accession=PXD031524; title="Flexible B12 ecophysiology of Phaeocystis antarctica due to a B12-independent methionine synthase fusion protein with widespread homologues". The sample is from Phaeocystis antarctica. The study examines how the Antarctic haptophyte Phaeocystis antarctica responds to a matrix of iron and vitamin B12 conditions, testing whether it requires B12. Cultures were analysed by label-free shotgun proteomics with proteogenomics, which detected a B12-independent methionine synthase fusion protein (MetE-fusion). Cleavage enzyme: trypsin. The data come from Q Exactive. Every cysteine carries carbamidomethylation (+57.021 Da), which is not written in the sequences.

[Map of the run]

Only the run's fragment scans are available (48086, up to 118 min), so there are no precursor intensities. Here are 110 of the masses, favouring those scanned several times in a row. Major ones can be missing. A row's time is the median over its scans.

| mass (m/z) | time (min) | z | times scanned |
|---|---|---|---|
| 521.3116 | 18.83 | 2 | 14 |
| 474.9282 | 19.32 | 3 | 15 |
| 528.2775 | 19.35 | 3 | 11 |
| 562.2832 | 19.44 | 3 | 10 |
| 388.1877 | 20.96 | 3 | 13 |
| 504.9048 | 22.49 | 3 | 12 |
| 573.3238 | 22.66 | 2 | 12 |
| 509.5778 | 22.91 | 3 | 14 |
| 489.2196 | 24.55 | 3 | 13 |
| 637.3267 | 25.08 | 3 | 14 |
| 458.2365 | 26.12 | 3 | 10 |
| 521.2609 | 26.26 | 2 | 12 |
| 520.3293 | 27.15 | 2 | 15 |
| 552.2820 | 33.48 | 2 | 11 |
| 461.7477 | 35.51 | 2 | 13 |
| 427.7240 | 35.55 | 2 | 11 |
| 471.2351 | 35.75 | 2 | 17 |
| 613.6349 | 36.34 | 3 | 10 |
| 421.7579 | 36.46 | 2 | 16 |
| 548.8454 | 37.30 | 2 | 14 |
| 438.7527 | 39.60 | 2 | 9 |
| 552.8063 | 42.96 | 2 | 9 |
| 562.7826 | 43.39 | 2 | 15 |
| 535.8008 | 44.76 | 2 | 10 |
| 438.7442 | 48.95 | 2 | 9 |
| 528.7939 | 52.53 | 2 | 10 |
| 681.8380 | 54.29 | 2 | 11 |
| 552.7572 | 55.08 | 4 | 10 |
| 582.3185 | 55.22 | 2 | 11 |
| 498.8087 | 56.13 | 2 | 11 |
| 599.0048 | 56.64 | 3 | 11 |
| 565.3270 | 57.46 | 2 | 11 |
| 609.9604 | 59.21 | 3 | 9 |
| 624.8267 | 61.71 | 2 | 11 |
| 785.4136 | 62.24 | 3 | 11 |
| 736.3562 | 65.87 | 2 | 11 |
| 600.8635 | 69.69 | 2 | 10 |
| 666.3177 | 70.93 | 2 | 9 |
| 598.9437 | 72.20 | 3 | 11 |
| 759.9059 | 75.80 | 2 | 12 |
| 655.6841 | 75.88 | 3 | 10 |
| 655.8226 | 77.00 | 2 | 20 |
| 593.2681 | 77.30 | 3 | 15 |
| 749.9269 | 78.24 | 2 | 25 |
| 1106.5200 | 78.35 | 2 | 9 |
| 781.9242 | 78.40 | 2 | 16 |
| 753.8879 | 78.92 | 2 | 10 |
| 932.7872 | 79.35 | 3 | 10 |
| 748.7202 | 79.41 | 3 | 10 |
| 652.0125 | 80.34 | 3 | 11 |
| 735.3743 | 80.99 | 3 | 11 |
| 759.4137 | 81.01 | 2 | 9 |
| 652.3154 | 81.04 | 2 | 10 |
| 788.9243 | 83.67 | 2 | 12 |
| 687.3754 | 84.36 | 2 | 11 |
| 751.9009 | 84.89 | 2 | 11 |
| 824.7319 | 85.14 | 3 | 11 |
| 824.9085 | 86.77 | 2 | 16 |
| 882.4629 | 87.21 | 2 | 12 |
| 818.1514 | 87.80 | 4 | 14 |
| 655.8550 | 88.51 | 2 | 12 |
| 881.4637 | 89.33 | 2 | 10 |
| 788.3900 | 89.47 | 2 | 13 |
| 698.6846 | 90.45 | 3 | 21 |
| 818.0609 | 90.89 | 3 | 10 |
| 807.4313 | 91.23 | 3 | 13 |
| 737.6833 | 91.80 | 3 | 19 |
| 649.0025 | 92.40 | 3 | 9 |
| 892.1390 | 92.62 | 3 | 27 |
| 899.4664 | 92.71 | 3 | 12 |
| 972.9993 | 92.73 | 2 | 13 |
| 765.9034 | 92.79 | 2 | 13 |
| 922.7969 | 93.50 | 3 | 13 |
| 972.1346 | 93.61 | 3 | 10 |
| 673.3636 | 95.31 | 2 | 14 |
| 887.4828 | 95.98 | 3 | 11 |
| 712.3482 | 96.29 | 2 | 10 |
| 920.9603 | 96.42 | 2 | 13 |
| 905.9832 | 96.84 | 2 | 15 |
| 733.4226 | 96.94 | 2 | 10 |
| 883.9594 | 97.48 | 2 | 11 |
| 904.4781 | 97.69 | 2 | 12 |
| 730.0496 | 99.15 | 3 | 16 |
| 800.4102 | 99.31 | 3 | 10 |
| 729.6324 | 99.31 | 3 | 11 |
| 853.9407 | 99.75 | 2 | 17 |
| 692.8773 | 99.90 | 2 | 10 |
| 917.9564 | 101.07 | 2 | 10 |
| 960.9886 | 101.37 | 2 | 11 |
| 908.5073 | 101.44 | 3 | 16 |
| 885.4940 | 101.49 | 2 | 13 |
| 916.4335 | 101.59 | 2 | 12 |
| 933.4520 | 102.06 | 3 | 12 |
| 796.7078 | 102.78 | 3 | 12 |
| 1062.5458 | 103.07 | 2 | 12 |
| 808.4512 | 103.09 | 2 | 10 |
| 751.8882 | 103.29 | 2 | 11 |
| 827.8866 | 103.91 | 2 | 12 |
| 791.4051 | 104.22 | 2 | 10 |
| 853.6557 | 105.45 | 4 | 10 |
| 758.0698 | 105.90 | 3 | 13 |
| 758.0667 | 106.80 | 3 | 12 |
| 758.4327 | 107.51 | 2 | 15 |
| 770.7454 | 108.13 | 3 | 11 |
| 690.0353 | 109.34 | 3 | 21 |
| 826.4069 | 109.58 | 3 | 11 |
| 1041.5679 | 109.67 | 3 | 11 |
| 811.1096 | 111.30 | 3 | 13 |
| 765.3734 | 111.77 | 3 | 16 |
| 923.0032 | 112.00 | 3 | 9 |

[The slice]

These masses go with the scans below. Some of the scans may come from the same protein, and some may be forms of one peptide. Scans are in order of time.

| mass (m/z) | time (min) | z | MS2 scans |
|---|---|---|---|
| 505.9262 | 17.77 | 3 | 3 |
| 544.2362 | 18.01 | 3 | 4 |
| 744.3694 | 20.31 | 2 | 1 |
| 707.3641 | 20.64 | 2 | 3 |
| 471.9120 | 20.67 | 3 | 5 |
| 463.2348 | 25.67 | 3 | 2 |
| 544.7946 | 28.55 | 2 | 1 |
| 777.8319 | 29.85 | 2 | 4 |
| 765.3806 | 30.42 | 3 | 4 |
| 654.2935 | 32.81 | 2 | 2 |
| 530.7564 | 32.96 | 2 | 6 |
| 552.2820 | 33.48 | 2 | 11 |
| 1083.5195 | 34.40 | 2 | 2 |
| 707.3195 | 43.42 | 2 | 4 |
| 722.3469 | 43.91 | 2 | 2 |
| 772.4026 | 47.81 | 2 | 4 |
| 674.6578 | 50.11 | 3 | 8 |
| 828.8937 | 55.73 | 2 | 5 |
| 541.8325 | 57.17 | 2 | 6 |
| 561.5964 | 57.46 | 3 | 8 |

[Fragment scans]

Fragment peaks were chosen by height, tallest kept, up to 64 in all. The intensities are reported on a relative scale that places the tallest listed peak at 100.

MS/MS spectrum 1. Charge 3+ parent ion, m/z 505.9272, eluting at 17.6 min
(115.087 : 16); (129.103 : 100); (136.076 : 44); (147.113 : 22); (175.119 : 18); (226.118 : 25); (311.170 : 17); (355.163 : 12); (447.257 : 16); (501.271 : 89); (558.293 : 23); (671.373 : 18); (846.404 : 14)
Call: KAETQLNETPQEK
Confidence in the match: strong
Protein: Peptidase M41 domain-containing protein (PANT1444_LOCUS16635, A0A7S0F3W1)
Explained peaks: 147.113 (y_1); 501.271 (y_4); 558.293 (b_5); 671.373 (b_6); 129.103 (y_1-H2O); 311.170 (b_3-H2O); 226.118 (internal-PQ); 355.163 (internal-PQE)

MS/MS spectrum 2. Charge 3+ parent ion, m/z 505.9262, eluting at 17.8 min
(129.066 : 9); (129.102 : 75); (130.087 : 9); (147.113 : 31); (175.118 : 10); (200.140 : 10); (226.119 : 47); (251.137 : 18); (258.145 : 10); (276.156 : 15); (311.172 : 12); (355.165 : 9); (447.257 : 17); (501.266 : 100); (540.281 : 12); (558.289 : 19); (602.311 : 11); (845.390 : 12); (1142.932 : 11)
Same precursor as scan 1 and at about the same time. The peaks in common include scan 1's b_5, y_1 and y_4.
Call: KAETQLNETPQEK
Confidence in the match: very strong
Protein: Peptidase M41 domain-containing protein (PANT1444_LOCUS16635, A0A7S0F3W1)
Explained peaks: 147.113 (y_1); 276.156 (y_2); 501.266 (y_4); 251.137 (y_4^2); 602.311 (y_5); 845.390 (y_7); 200.140 (b_2); 558.289 (b_5); 129.102 (y_1-H2O); 130.087 (y_1-NH3); 258.145 (y_2-H2O); 311.172 (b_3-H2O); 540.281 (b_5-H2O); 226.119 (internal-PQ)

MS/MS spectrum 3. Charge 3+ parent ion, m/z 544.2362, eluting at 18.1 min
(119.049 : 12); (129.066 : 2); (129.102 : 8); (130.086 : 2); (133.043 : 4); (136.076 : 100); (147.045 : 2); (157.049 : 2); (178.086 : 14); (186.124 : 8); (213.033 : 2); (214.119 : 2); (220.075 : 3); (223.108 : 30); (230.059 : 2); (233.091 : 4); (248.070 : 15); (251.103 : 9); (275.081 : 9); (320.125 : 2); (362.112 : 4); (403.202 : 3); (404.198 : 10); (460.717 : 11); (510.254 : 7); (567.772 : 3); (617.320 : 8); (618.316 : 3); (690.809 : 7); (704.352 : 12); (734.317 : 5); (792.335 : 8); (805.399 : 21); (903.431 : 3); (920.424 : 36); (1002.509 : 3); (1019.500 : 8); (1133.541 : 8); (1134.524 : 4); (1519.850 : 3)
Call: YSSCNVDTSGRPCK
Confidence in the match: very strong
Protein: Uncharacterized protein (PANT1444_LOCUS3243, A0A6T7NR04)
Explained peaks: 404.198 (y_3); 617.320 (y_5); 704.352 (y_6); 805.399 (y_7); 403.202 (y_7^2); 920.424 (y_8); 460.717 (y_8^2); 1019.500 (y_9); 510.254 (y_9^2); 1133.541 (y_10); 690.809 (y_12^2); 734.317 (y_13^2); 251.103 (b_2); 129.102 (y_1-H2O); 130.086 (y_1-NH3); 233.091 (b_2-H2O); 320.125 (b_3-H2O); 223.108 (a_2); 186.124 (internal-NV-CO); 214.119 (internal-NV); 220.075 (internal-SC-CO); 230.059 (internal-SC-H2O); 248.070 (internal-SC); 275.081 (internal-CN); 362.112 (internal-SCN); 133.043 (Imm-C(cam)); 136.076 (Imm-Y)

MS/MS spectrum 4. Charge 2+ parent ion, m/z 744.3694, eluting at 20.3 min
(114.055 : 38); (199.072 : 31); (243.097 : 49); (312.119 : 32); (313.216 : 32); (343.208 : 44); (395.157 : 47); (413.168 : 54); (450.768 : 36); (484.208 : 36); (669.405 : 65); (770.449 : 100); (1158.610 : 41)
Call: (+42.01)-AESTATDTPTKPAR
Confidence in the match: strong
Protein: Protein kinase domain-containing protein (PANT1444_LOCUS6223, A0A7S0EAN5)
Explained peaks: 343.208 (y_3); 669.405 (y_6); 770.449 (y_7); 1158.610 (y_11); 114.055 (b_1); 243.097 (b_2); 312.119 (b_3-H2O); 413.168 (b_4-H2O); 484.208 (b_5-H2O)

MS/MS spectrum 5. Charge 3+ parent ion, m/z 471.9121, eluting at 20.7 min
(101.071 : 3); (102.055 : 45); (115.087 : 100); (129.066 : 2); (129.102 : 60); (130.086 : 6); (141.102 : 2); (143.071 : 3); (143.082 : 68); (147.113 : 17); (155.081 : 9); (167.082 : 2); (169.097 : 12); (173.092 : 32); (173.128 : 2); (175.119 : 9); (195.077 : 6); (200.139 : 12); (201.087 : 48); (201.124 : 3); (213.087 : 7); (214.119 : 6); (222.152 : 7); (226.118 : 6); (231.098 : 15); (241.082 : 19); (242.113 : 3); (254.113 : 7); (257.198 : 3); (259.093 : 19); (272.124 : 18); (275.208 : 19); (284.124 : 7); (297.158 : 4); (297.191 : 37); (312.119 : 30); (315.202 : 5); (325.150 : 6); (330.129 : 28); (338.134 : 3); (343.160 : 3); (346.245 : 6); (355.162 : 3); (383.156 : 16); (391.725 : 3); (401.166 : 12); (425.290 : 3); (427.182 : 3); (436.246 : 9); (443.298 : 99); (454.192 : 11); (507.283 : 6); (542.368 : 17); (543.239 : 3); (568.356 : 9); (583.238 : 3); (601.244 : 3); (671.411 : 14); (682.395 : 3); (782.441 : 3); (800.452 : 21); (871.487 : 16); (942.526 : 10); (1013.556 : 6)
Call: AAEEAAAEEVPAKK
Confidence in the match: very strong
Protein: RRM domain-containing protein (PANT1444_LOCUS19668, A0A7S0I2A3)
Explained peaks: 147.113 (y_1); 275.208 (y_2); 346.245 (y_3); 443.298 (y_4); 222.152 (y_4^2); 542.368 (y_5); 671.411 (y_6); 800.452 (y_7); 871.487 (y_8); 436.246 (y_8^2); 942.526 (y_9); 1013.556 (y_10); 507.283 (y_10^2); 143.082 (b_2); 272.124 (b_3); 401.166 (b_4); 543.239 (b_6); 129.102 (y_1-H2O); 130.086 (y_1-NH3); 257.198 (y_2-H2O); 425.290 (y_4-H2O); 782.441 (y_7-H2O); 391.725 (y_7-H2O^2); 254.113 (b_3-H2O); 383.156 (b_4-H2O); 454.192 (b_5-H2O); 115.087 (a_2); 141.102 (internal-PA-CO); 169.097 (internal-PA); 173.092 (internal-AE-CO); 200.139 (internal-AK); 201.087 (internal-AE); 214.119 (internal-AAA); 231.098 (internal-EE-CO); 241.082 (internal-EE-H2O); 259.093 (internal-EE); 297.191 (internal-PAK); 312.119 (internal-AEE-H2O); 330.129 (internal-AEE); 343.160 (internal-EAAA); 102.055 (Imm-E)

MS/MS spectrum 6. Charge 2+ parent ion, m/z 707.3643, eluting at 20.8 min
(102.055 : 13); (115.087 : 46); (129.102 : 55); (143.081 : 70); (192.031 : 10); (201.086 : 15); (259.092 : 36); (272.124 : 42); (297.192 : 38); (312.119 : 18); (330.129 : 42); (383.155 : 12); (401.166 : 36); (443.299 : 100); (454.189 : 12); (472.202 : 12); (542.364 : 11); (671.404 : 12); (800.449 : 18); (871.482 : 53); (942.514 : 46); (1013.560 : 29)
Same neutral mass as scan 5, in a different charge state and at about the same time. Recurring here: scan 5's b_4, y_4, y_5, y_6, y_7, y_8, y_9 and y_10.
Call: AAEEAAAEEVPAKK
Confidence in the match: very strong
Protein: RRM domain-containing protein (PANT1444_LOCUS19668, A0A7S0I2A3)
Explained peaks: 443.299 (y_4); 542.364 (y_5); 671.404 (y_6); 800.449 (y_7); 871.482 (y_8); 942.514 (y_9); 1013.560 (y_10); 143.081 (b_2); 272.124 (b_3); 401.166 (b_4); 472.202 (b_5); 129.102 (y_1-H2O); 383.155 (b_4-H2O); 454.189 (b_5-H2O); 115.087 (a_2); 201.086 (internal-AE); 259.092 (internal-EE); 297.192 (internal-PAK); 312.119 (internal-AEE-H2O); 330.129 (internal-AEE); 102.055 (Imm-E)

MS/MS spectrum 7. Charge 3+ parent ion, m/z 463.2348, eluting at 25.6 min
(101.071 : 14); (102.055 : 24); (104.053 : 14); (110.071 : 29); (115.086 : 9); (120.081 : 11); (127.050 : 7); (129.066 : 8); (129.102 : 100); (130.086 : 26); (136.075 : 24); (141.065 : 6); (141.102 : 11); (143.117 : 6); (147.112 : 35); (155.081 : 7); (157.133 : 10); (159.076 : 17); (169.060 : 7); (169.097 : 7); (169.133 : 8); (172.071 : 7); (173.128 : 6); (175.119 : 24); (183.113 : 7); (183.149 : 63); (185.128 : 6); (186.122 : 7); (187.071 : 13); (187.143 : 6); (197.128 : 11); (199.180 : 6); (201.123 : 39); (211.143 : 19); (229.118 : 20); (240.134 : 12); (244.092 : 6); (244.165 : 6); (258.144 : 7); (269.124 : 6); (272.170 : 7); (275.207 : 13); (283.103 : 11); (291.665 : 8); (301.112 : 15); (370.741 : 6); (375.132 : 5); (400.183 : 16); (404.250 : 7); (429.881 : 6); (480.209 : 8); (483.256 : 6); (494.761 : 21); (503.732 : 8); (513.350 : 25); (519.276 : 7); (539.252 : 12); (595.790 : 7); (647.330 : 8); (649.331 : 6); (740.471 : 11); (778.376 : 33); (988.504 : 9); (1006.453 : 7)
Call: VEGNPIMQDEKK
Confidence in the match: very strong
Protein: inorganic diphosphatase (PANT1444_LOCUS14568, A0A7S0EXL4)
Explained peaks: 147.112 (y_1); 275.207 (y_2); 404.250 (y_3); 519.276 (y_4); 647.330 (y_5); 778.376 (y_6); 988.504 (y_8); 494.761 (y_8^2); 229.118 (b_2); 400.183 (b_4); 129.102 (y_1-H2O); 130.086 (y_1-NH3); 480.209 (b_5-NH3); 201.123 (a_2); 258.144 (a_3); 269.124 (internal-GNP); 283.103 (internal-EGN-H2O); 301.112 (internal-EGN); 375.132 (internal-MQD); 101.071 (Imm-Q); 102.055 (Imm-E); 104.053 (Imm-M)

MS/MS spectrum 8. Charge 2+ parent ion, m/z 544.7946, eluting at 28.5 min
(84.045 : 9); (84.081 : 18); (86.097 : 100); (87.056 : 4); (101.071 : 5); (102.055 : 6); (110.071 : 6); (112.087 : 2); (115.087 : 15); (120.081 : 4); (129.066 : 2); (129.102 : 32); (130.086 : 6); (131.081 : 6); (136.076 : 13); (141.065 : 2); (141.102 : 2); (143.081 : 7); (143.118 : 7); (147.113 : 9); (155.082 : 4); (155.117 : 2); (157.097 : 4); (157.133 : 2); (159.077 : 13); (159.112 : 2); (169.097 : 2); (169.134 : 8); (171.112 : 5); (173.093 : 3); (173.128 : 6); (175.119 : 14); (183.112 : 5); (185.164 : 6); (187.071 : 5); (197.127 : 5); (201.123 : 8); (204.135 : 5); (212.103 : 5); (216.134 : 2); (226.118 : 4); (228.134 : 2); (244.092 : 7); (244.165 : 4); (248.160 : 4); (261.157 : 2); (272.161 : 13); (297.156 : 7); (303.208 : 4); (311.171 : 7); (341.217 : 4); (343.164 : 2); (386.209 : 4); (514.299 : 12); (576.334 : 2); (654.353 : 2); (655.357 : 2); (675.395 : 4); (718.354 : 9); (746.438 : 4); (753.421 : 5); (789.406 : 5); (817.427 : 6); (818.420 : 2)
Call: TGIVGM(+15.99)PNVGK
Confidence in the match: very strong
Protein: OBG-type G domain-containing protein (PANT1444_LOCUS7482, A0A7S0HHZ6)
Explained peaks: 147.113 (y_1); 204.135 (y_2); 514.299 (y_5); 718.354 (y_7); 817.427 (y_8); 159.077 (b_2); 272.161 (b_3); 129.102 (y_1-H2O); 130.086 (y_1-NH3); 654.353 (y_7-CH4SO); 753.421 (y_8-CH4SO); 141.065 (b_2-H2O); 131.081 (a_2); 244.165 (a_3); 311.171 (internal-PNV); 84.081 (Imm-K-NH3); 86.097 (Imm-L/I); 87.056 (Imm-N)

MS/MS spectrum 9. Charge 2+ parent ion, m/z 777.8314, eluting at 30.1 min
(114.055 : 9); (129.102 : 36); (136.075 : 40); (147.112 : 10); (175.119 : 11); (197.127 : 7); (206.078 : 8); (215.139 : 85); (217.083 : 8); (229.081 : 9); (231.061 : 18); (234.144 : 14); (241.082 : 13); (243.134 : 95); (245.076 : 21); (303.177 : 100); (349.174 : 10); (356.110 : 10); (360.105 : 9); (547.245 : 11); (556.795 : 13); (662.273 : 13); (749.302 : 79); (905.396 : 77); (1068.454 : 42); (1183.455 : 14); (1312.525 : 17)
Call: LEEDYGVSDEDQR
Confidence in the match: very strong
Protein: SAM domain-containing protein (PANT1444_LOCUS14193, A0A7S0EXF6)
Explained peaks: 175.119 (y_1); 303.177 (y_2); 547.245 (y_4); 662.273 (y_5); 749.302 (y_6); 905.396 (y_8); 1068.454 (y_9); 1312.525 (y_11); 243.134 (b_2); 215.139 (a_2); 217.083 (internal-ED-CO); 245.076 (internal-ED); 360.105 (internal-DED); 136.075 (Imm-Y)

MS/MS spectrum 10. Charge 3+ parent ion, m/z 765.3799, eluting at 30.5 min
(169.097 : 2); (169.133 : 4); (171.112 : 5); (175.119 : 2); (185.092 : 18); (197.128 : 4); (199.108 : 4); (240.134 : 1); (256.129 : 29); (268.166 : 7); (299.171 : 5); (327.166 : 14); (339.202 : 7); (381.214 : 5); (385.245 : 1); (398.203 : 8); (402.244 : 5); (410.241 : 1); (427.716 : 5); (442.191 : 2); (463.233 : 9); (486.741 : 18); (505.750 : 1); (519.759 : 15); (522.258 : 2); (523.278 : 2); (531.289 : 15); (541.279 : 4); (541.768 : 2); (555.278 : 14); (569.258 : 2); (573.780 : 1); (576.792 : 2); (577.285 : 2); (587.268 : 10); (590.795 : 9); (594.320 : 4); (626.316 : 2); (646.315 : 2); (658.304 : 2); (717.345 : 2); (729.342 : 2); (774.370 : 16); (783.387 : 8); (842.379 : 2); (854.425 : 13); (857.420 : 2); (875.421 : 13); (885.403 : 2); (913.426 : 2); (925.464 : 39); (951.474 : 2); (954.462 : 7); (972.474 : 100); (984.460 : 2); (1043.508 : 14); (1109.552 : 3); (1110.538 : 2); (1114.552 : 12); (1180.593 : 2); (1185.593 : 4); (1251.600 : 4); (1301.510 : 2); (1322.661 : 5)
Call: KEEEAPVAAP(+15.99)AAAAPTGADEQVR
Confidence in the match: strong
Protein: RRM domain-containing protein (PANT1444_LOCUS19668, A0A7S0I2A3)
Explained peaks: 175.119 (y_1); 402.244 (y_3); 531.289 (y_4); 646.315 (y_5); 717.345 (y_6); 774.370 (y_7); 875.421 (y_8); 972.474 (y_9); 486.741 (y_9^2); 1043.508 (y_10); 522.258 (y_10^2); 1114.552 (y_11); 1185.593 (y_12); 954.462 (y_20^2); 587.268 (b_5); 783.387 (b_7); 854.425 (b_8); 427.716 (b_8^2); 925.464 (b_9); 463.233 (b_9^2); 519.759 (b_10^2); 1109.552 (b_11); 555.278 (b_11^2); 1180.593 (b_12); 590.795 (b_12^2); 626.316 (b_13^2); 1322.661 (b_14); 857.420 (y_8-H2O); 240.134 (b_2-H2O); 185.092 (b_3-H2O^2); 569.258 (b_5-H2O); 169.097 (internal-AP); 169.133 (internal-PV-CO); 171.112 (internal-VA); 197.128 (internal-PV); 199.108 (internal-PT); 256.129 (internal-AAP(+15.99)); 268.166 (internal-APV); 327.166 (internal-AAP(+15.99)A); 339.202 (internal-APVA); 398.203 (internal-P(+15.99)AAAA); 442.191 (internal-PTGAD)

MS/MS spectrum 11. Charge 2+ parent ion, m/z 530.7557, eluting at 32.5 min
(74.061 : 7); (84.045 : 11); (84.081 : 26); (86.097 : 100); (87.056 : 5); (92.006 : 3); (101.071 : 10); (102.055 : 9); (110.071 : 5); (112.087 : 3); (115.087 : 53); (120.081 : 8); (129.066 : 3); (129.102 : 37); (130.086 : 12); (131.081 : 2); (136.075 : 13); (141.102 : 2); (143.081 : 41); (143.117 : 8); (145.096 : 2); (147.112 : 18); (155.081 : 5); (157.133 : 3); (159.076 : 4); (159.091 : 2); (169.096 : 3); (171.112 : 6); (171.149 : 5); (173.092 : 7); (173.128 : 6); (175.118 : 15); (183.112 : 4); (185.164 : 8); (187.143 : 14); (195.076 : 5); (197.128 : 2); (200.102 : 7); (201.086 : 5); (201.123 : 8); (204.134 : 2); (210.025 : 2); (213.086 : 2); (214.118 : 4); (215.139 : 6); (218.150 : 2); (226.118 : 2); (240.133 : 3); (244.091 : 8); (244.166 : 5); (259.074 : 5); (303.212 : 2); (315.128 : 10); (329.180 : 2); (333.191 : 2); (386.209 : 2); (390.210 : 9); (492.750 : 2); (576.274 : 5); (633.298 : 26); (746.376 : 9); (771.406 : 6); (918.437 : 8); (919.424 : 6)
Call: AAGDIGGEGWK
Confidence in the match: very strong
Protein: Chlorophyll a-b binding protein, chloroplastic (PANT1444_LOCUS9090, A0A7S0EI72)
Explained peaks: 147.112 (y_1); 333.191 (y_2); 390.210 (y_3); 576.274 (y_5); 633.298 (y_6); 746.376 (y_7); 918.437 (y_9); 143.081 (b_2); 200.102 (b_3); 315.128 (b_4); 129.102 (y_1-H2O); 130.086 (y_1-NH3); 115.087 (a_2); 101.071 (internal-AG-CO); 129.066 (internal-AG); 143.117 (internal-IG-CO); 171.112 (internal-IG); 244.091 (internal-AGD); 84.045 (Imm-E-H2O); 84.081 (Imm-K-NH3); 86.097 (Imm-L/I); 102.055 (Imm-E); 159.091 (Imm-W)

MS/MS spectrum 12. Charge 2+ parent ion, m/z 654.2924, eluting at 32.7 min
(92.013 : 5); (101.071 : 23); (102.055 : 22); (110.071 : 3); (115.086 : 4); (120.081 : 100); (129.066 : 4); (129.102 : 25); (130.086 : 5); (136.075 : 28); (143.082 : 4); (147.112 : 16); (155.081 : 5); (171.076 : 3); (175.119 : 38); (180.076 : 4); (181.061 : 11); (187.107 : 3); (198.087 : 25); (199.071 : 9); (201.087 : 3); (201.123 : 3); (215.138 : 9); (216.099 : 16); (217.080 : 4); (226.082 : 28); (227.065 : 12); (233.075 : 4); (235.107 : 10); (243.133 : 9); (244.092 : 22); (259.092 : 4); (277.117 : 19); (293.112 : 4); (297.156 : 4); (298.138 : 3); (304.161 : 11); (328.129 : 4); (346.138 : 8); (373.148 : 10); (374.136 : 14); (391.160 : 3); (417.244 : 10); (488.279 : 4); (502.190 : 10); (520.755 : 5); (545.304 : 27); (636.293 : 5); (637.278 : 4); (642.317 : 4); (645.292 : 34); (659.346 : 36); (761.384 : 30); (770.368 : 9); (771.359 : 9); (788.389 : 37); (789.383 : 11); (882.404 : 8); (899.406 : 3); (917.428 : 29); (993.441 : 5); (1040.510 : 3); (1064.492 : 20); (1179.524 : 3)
Call: QDFEENGALER
Confidence in the match: strong
Protein: Vacuolar proton pump subunit B (PANT1444_LOCUS3517, A0A7S0E5A3)
Explained peaks: 175.119 (y_1); 304.161 (y_2); 417.244 (y_3); 488.279 (y_4); 545.304 (y_5); 659.346 (y_6); 788.389 (y_7); 917.428 (y_8); 1064.492 (y_9); 1179.524 (y_10); 244.092 (b_2); 391.160 (b_3); 642.317 (y_6-NH3); 770.368 (y_7-H2O); 771.359 (y_7-NH3); 226.082 (b_2-H2O); 227.065 (b_2-NH3); 373.148 (b_3-H2O); 374.136 (b_3-NH3); 502.190 (b_4-H2O); 101.071 (a_1); 216.099 (a_2); 645.292 (precursor-H2O^2); 129.066 (internal-GA); 215.138 (internal-LE-CO); 243.133 (internal-LE); 259.092 (internal-EE); 277.117 (internal-FE); 102.055 (Imm-E); 120.081 (Imm-F)

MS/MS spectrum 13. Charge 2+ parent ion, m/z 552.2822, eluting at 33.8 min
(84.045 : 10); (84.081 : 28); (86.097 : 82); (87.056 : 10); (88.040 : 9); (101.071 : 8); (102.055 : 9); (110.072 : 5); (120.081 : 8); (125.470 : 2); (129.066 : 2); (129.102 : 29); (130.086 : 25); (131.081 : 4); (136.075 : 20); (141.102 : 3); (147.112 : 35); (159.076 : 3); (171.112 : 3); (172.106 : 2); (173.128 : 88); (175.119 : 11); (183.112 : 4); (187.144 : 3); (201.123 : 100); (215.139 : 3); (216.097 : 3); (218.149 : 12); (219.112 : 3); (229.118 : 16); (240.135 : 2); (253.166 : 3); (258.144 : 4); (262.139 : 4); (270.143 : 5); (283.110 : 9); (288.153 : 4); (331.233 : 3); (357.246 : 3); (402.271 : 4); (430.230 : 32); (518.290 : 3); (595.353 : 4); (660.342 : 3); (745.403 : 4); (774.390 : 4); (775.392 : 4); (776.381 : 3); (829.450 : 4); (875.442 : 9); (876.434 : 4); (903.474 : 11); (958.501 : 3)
Call: DLTNEEALAK
Confidence in the match: very strong
Protein: NAD-dependent epimerase/dehydratase domain-containing protein (PANT1444_LOCUS17555, A0A7S0NBW1)
Explained peaks: 147.112 (y_1); 218.149 (y_2); 331.233 (y_3); 402.271 (y_4); 774.390 (y_7); 875.442 (y_8); 229.118 (b_2); 129.102 (y_1-H2O); 130.086 (y_1-NH3); 88.040 (a_1); 201.123 (a_2); 187.144 (internal-LT-CO); 215.139 (internal-LT); 216.097 (internal-TN); 84.045 (Imm-E-H2O); 84.081 (Imm-K-NH3); 86.097 (Imm-L/I); 87.056 (Imm-N); 102.055 (Imm-E)

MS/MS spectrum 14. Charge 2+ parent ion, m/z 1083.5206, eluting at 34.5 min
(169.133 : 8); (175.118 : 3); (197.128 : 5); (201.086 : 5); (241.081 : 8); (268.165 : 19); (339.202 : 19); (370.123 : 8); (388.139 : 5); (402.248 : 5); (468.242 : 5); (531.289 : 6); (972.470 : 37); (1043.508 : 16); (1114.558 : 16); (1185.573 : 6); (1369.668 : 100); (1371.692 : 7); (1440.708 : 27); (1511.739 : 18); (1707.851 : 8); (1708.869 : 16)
Against scan 10, the neutral mass is about 128.09 Da lighter. Recurring here: that scan's y_1, y_3, y_4, y_9, y_10, y_11 and y_12.
Call: EEEAPVAAP(+15.99)AAAAPTGADEQVR
Confidence in the match: moderate
Protein: RRM domain-containing protein (PANT1444_LOCUS19668, A0A7S0I2A3), if the peptide is right
Explained peaks: 175.118 (y_1); 402.248 (y_3); 531.289 (y_4); 972.470 (y_9); 1043.508 (y_10); 1114.558 (y_11); 1185.573 (y_12); 1369.668 (y_14); 1440.708 (y_15); 1511.739 (y_16); 1707.851 (y_18); 388.139 (b_3); 241.081 (b_2-H2O); 370.123 (b_3-H2O); 169.133 (internal-PV-CO); 197.128 (internal-PV); 201.086 (internal-EA); 268.165 (internal-APV); 339.202 (internal-APVA); 1708.869 (y_18 isotope)

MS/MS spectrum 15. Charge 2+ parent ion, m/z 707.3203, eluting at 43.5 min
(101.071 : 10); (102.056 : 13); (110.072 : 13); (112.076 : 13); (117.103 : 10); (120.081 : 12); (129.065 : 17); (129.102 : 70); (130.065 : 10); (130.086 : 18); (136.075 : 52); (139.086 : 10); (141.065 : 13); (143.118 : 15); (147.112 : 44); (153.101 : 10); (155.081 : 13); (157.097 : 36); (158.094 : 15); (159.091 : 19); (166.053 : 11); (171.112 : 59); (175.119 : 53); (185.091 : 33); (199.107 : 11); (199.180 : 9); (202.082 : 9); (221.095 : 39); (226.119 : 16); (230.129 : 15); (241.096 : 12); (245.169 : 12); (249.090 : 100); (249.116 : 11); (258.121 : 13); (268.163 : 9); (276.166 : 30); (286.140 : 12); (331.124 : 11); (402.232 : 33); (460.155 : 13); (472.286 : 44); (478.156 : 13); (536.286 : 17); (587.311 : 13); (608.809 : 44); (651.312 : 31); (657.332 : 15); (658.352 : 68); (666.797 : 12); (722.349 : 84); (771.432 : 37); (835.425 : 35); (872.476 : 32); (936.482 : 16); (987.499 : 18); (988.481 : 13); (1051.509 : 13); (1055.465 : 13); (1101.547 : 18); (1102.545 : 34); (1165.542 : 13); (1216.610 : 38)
Call: M(+15.99)TNDTIADM(+15.99)LTR
Confidence in the match: very strong
Protein: Ribosomal protein S8 (rps8, G9FI74)
Explained peaks: 175.119 (y_1); 276.166 (y_2); 536.286 (y_4); 651.312 (y_5); 722.349 (y_6); 835.425 (y_7); 936.482 (y_8); 1051.509 (y_9); 1165.542 (y_10); 249.090 (b_2); 478.156 (b_4); 158.094 (y_1-NH3); 472.286 (y_4-CH4SO); 587.311 (y_5-CH4SO); 658.352 (y_6-CH4SO); 771.432 (y_7-CH4SO); 872.476 (y_8-CH4SO); 1101.547 (y_10-CH4SO); 185.091 (b_2-CH4SO); 221.095 (a_2); 331.124 (internal-TND)

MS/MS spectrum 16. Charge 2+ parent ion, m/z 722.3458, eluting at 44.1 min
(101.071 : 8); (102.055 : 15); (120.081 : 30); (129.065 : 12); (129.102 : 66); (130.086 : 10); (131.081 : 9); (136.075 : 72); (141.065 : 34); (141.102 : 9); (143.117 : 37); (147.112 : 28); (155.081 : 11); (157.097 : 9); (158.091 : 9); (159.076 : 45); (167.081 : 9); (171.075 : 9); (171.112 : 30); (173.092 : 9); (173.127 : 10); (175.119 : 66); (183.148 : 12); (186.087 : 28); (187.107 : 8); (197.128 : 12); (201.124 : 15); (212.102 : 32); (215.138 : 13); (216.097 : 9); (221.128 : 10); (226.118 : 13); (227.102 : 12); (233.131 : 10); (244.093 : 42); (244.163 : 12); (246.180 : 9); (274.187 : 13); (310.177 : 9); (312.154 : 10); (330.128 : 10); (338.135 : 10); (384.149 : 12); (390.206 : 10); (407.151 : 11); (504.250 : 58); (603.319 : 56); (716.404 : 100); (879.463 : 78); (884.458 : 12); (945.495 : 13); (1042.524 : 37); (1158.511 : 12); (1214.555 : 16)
Call: ASAGDYYLVNTNR
Confidence in the match: very strong
Protein: Uncharacterized protein (PANT1444_LOCUS7920, A0A7S0HF62)
Explained peaks: 175.119 (y_1); 390.206 (y_3); 504.250 (y_4); 603.319 (y_5); 716.404 (y_6); 879.463 (y_7); 1042.524 (y_8); 159.076 (b_2); 158.091 (y_1-NH3); 141.065 (b_2-H2O); 212.102 (b_3-H2O); 384.149 (b_5-H2O); 131.081 (a_2); 101.071 (internal-AG-CO); 129.065 (internal-AG); 216.097 (internal-NT); 244.093 (internal-AGD); 407.151 (internal-AGDY); 136.075 (Imm-Y)

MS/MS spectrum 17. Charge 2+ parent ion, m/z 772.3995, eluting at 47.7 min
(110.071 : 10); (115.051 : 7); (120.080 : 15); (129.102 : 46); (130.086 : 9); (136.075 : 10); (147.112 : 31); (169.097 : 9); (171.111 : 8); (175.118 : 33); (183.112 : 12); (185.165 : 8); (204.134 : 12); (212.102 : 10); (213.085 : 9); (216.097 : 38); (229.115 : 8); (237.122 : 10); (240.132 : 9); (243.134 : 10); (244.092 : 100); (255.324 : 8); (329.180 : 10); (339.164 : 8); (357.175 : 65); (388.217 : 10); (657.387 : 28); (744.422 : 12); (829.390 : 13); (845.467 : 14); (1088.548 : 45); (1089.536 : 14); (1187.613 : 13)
Call: NELVNETSPNLSVK
Confidence in the match: very strong
Protein: DNA-directed RNA polymerase (rpoC2, G9FID0)
Explained peaks: 147.112 (y_1); 657.387 (y_6); 744.422 (y_7); 845.467 (y_8); 1088.548 (y_10); 1187.613 (y_11); 244.092 (b_2); 357.175 (b_3); 129.102 (y_1-H2O); 130.086 (y_1-NH3); 339.164 (b_3-H2O); 216.097 (a_2); 329.180 (a_3); 212.102 (internal-PN); 243.134 (internal-EL)

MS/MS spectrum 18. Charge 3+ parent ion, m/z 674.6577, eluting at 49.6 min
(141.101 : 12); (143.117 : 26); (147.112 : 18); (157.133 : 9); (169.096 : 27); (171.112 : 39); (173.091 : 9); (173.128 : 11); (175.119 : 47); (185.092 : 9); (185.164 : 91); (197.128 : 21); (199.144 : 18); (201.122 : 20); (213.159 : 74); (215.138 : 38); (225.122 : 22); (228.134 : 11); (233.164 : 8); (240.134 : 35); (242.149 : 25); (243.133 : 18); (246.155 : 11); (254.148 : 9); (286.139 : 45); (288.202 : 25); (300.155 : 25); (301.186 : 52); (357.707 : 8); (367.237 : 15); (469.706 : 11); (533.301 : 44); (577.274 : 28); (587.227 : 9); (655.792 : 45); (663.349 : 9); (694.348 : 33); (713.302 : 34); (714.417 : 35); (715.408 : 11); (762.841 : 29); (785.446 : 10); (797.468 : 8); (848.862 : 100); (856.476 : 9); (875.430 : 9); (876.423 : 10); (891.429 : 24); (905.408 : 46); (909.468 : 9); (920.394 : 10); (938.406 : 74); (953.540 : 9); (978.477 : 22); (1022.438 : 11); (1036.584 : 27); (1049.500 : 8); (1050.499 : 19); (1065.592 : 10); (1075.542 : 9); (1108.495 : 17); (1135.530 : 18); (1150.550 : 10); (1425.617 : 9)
Call: GDLFSDPSQGGLSCTAKPGK
Confidence in the match: strong
Protein: Uncharacterized protein (PANT1444_LOCUS2220, A0A7S0E0C0)
Explained peaks: 147.112 (y_1); 301.186 (y_3); 1075.542 (y_11); 694.348 (y_14^2); 286.139 (b_3); 242.149 (y_5-NH3^2)

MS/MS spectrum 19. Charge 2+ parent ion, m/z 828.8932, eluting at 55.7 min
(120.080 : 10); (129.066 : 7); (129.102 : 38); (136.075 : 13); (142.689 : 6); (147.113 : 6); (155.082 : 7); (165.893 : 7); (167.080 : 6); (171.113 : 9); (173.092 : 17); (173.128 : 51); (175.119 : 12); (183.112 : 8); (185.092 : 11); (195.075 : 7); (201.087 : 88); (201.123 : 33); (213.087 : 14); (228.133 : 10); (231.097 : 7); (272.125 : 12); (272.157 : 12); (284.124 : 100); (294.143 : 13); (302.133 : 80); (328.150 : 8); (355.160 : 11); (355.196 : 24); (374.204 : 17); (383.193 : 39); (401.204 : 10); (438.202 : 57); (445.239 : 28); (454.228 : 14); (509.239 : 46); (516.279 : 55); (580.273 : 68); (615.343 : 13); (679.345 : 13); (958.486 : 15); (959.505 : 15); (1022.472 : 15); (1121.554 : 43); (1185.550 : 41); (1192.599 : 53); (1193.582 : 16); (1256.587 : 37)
Call: AETVAYDDLVAAGSM(+15.99)K
Confidence in the match: very strong
Protein: OBG-type G domain-containing protein (PANT1444_LOCUS7482, A0A7S0HHZ6)
Explained peaks: 147.113 (y_1); 294.143 (y_2); 438.202 (y_4); 509.239 (y_5); 580.273 (y_6); 679.345 (y_7); 454.228 (y_9^2); 1022.472 (y_10); 1185.550 (y_11); 1256.587 (y_12); 201.087 (b_2); 302.133 (b_3); 401.204 (b_4); 129.102 (y_1-H2O); 374.204 (y_4-CH4SO); 445.239 (y_5-CH4SO); 516.279 (y_6-CH4SO); 615.343 (y_7-CH4SO); 958.486 (y_10-CH4SO); 1121.554 (y_11-CH4SO); 284.124 (b_3-H2O); 383.193 (b_4-H2O); 173.092 (a_2); 129.066 (internal-AG); 171.113 (internal-VA); 173.128 (internal-TV-CO); 183.112 (internal-TV-H2O); 201.123 (internal-TV); 213.087 (internal-ET-H2O); 231.097 (internal-ET); 136.075 (Imm-Y)

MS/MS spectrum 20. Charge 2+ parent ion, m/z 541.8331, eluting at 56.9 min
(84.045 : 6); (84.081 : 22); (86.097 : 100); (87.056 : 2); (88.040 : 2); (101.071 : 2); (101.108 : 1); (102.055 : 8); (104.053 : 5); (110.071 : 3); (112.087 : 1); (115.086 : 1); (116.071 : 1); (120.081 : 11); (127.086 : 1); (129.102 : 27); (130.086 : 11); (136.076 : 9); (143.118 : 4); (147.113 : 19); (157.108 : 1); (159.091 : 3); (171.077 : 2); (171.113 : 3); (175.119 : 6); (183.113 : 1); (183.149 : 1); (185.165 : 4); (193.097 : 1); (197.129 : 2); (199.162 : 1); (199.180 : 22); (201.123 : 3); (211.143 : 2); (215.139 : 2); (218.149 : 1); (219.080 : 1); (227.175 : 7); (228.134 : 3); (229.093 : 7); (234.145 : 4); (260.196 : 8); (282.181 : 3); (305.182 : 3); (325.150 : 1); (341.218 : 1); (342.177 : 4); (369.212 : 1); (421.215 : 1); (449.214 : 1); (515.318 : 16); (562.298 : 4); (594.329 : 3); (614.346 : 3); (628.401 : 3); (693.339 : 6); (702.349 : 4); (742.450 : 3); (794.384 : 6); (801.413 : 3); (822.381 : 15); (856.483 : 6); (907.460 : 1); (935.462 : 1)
Call: LLNNLPLASK
Confidence in the match: very strong
Protein: Uncharacterized protein (PANT1444_LOCUS17875, A0A7S0HXQ1)
Explained peaks: 147.113 (y_1); 234.145 (y_2); 305.182 (y_3); 515.318 (y_5); 628.401 (y_6); 742.450 (y_7); 856.483 (y_8); 227.175 (b_2); 341.218 (b_3); 129.102 (y_1-H2O); 130.086 (y_1-NH3); 199.180 (a_2); 183.149 (internal-LP-CO); 211.143 (internal-LP); 228.134 (internal-LN); 229.093 (internal-NN); 282.181 (internal-PLA); 342.177 (internal-LNN); 369.212 (internal-PLAS); 84.081 (Imm-K-NH3); 86.097 (Imm-L/I); 87.056 (Imm-N); 101.108 (Imm-K)

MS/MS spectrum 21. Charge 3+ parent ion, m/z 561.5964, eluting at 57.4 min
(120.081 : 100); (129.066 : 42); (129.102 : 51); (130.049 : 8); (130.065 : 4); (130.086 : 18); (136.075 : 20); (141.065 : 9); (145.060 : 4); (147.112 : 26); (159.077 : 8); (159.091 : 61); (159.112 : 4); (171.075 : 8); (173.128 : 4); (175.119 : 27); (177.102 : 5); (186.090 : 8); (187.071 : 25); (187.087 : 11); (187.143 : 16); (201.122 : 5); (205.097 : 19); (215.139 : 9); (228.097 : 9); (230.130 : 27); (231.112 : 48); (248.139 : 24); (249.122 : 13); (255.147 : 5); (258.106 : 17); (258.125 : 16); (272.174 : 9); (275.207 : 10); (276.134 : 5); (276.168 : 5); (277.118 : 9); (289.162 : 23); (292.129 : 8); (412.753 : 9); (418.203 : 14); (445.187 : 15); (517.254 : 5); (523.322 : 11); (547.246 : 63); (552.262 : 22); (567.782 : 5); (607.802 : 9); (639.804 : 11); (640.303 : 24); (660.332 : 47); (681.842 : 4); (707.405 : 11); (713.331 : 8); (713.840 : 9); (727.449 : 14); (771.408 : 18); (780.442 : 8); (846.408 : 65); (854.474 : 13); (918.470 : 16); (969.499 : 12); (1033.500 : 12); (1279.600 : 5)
Call: AGEFGSTDFTM(+15.99)TFKK
Confidence in the match: very strong
Protein: inorganic diphosphatase (PANT1444_LOCUS14568, A0A7S0EXL4)
Explained peaks: 147.112 (y_1); 275.207 (y_2); 523.322 (y_4); 771.408 (y_6); 918.470 (y_7); 1033.500 (y_8); 517.254 (y_8^2); 567.782 (y_9^2); 639.804 (y_11^2); 713.331 (y_12^2); 129.066 (b_2); 258.106 (b_3); 129.102 (y_1-H2O); 130.086 (y_1-NH3); 707.405 (y_6-CH4SO); 854.474 (y_7-CH4SO); 969.499 (y_8-CH4SO); 607.802 (y_11-CH4SO^2); 292.129 (internal-FGS); 120.081 (Imm-F)

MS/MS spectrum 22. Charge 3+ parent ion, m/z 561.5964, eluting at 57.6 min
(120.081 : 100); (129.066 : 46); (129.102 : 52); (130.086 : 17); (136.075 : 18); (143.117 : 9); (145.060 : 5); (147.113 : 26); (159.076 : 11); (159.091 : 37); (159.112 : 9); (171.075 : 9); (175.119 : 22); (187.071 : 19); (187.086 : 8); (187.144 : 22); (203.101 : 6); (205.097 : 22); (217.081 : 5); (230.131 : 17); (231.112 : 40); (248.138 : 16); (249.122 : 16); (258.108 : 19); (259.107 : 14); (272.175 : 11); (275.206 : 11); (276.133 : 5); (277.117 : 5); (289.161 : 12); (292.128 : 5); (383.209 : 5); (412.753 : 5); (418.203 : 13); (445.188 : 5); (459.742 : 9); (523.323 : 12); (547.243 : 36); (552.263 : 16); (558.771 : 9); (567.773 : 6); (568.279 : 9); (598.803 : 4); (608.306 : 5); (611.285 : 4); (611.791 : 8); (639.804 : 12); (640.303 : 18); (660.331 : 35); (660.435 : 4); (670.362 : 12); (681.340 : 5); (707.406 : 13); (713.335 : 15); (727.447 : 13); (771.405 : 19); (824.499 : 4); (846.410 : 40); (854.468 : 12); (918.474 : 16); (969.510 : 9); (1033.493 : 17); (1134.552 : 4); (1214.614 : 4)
Same precursor as scan 21 and at about the same time. Shared peaks include scan 21's y_2, y_4, y_6, y_7, y_8, y_9^2, y_11^2 and y_12^2.
Call: AGEFGSTDFTM(+15.99)TFKK
Confidence in the match: very strong
Protein: inorganic diphosphatase (PANT1444_LOCUS14568, A0A7S0EXL4)
Explained peaks: 147.113 (y_1); 275.206 (y_2); 523.323 (y_4); 670.362 (y_5); 771.405 (y_6); 918.474 (y_7); 459.742 (y_7^2); 1033.493 (y_8); 1134.552 (y_9); 567.773 (y_9^2); 611.285 (y_10^2); 639.804 (y_11^2); 713.335 (y_12^2); 129.066 (b_2); 258.108 (b_3); 129.102 (y_1-H2O); 130.086 (y_1-NH3); 707.406 (y_6-CH4SO); 558.771 (y_9-H2O^2); 681.340 (y_12-CH4SO^2); 292.128 (internal-FGS); 120.081 (Imm-F); 640.303 (y_11^2 isotope)

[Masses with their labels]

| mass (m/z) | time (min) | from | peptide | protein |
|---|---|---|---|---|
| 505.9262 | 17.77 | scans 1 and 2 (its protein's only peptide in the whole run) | KAETQLNETPQEK | Peptidase M41 domain-containing protein (A0A7S0F3W1) (rests on one peptide) |
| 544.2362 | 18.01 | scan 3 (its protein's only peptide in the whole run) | YSSCNVDTSGRPCK | Uncharacterized protein (A0A6T7NR04) (rests on one peptide) |
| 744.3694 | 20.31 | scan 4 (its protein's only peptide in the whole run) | (+42.01)-AESTATDTPTKPAR | Protein kinase domain-containing protein (A0A7S0EAN5) (rests on one peptide) |
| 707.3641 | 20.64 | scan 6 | AAEEAAAEEVPAKK | RRM domain-containing protein (A0A7S0I2A3) |
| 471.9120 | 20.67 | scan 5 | AAEEAAAEEVPAKK | RRM domain-containing protein (A0A7S0I2A3) |
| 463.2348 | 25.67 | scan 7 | VEGNPIMQDEKK | inorganic diphosphatase (A0A7S0EXL4) |
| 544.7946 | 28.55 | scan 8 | TGIVGM(+15.99)PNVGK | OBG-type G domain-containing protein (A0A7S0HHZ6) |
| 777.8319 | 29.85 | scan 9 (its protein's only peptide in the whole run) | LEEDYGVSDEDQR | SAM domain-containing protein (A0A7S0EXF6) (rests on one peptide) |
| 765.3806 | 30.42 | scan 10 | KEEEAPVAAP(+15.99)AAAAPTGADEQVR | RRM domain-containing protein (A0A7S0I2A3) |
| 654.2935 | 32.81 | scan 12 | QDFEENGALER | Vacuolar proton pump subunit B (A0A7S0E5A3) |
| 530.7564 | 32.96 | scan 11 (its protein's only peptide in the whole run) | AAGDIGGEGWK | Chlorophyll a-b binding protein, chloroplastic (A0A7S0EI72) (rests on one peptide) |
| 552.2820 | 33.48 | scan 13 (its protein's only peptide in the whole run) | DLTNEEALAK | NAD-dependent epimerase/dehydratase domain-containing protein (A0A7S0NBW1) (rests on one peptide) |
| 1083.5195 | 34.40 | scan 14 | EEEAPVAAP(+15.99)AAAAPTGADEQVR (uncertain) | RRM domain-containing protein (A0A7S0I2A3), if the peptide is right |
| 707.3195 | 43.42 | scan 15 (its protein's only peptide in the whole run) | M(+15.99)TNDTIADM(+15.99)LTR | rps8 (rests on one peptide) |
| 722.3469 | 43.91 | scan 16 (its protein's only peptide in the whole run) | ASAGDYYLVNTNR | Uncharacterized protein (A0A7S0HF62) (rests on one peptide) |
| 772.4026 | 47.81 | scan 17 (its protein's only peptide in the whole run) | NELVNETSPNLSVK | rpoC2 (rests on one peptide) |
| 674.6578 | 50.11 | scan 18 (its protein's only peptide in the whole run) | GDLFSDPSQGGLSCTAKPGK | Uncharacterized protein (A0A7S0E0C0) (rests on one peptide) |
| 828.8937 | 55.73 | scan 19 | AETVAYDDLVAAGSM(+15.99)K | OBG-type G domain-containing protein (A0A7S0HHZ6) |
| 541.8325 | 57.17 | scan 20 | LLNNLPLASK | Uncharacterized protein (A0A7S0HXQ1) |
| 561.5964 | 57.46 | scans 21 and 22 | AGEFGSTDFTM(+15.99)TFKK | inorganic diphosphatase (A0A7S0EXL4) |

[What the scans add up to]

- Scans 5, 6 and 10: 2 peptides of RRM domain-containing protein (PANT1444_LOCUS19668, A0A7S0I2A3). These scans cover residues 85-98 and 104-126 of its 417 residues. Scan 14 may belong here too.
- Scans 7, 21 and 22: 2 peptides of inorganic diphosphatase (PANT1444_LOCUS14568, A0A7S0EXL4). These scans cover residues 50-64 and 104-115 of its 280 residues.
- Scans 8 and 19: 2 peptides of OBG-type G domain-containing protein (PANT1444_LOCUS7482, A0A7S0HHZ6). These scans cover residues 51-61 and 365-380 of its 408 residues.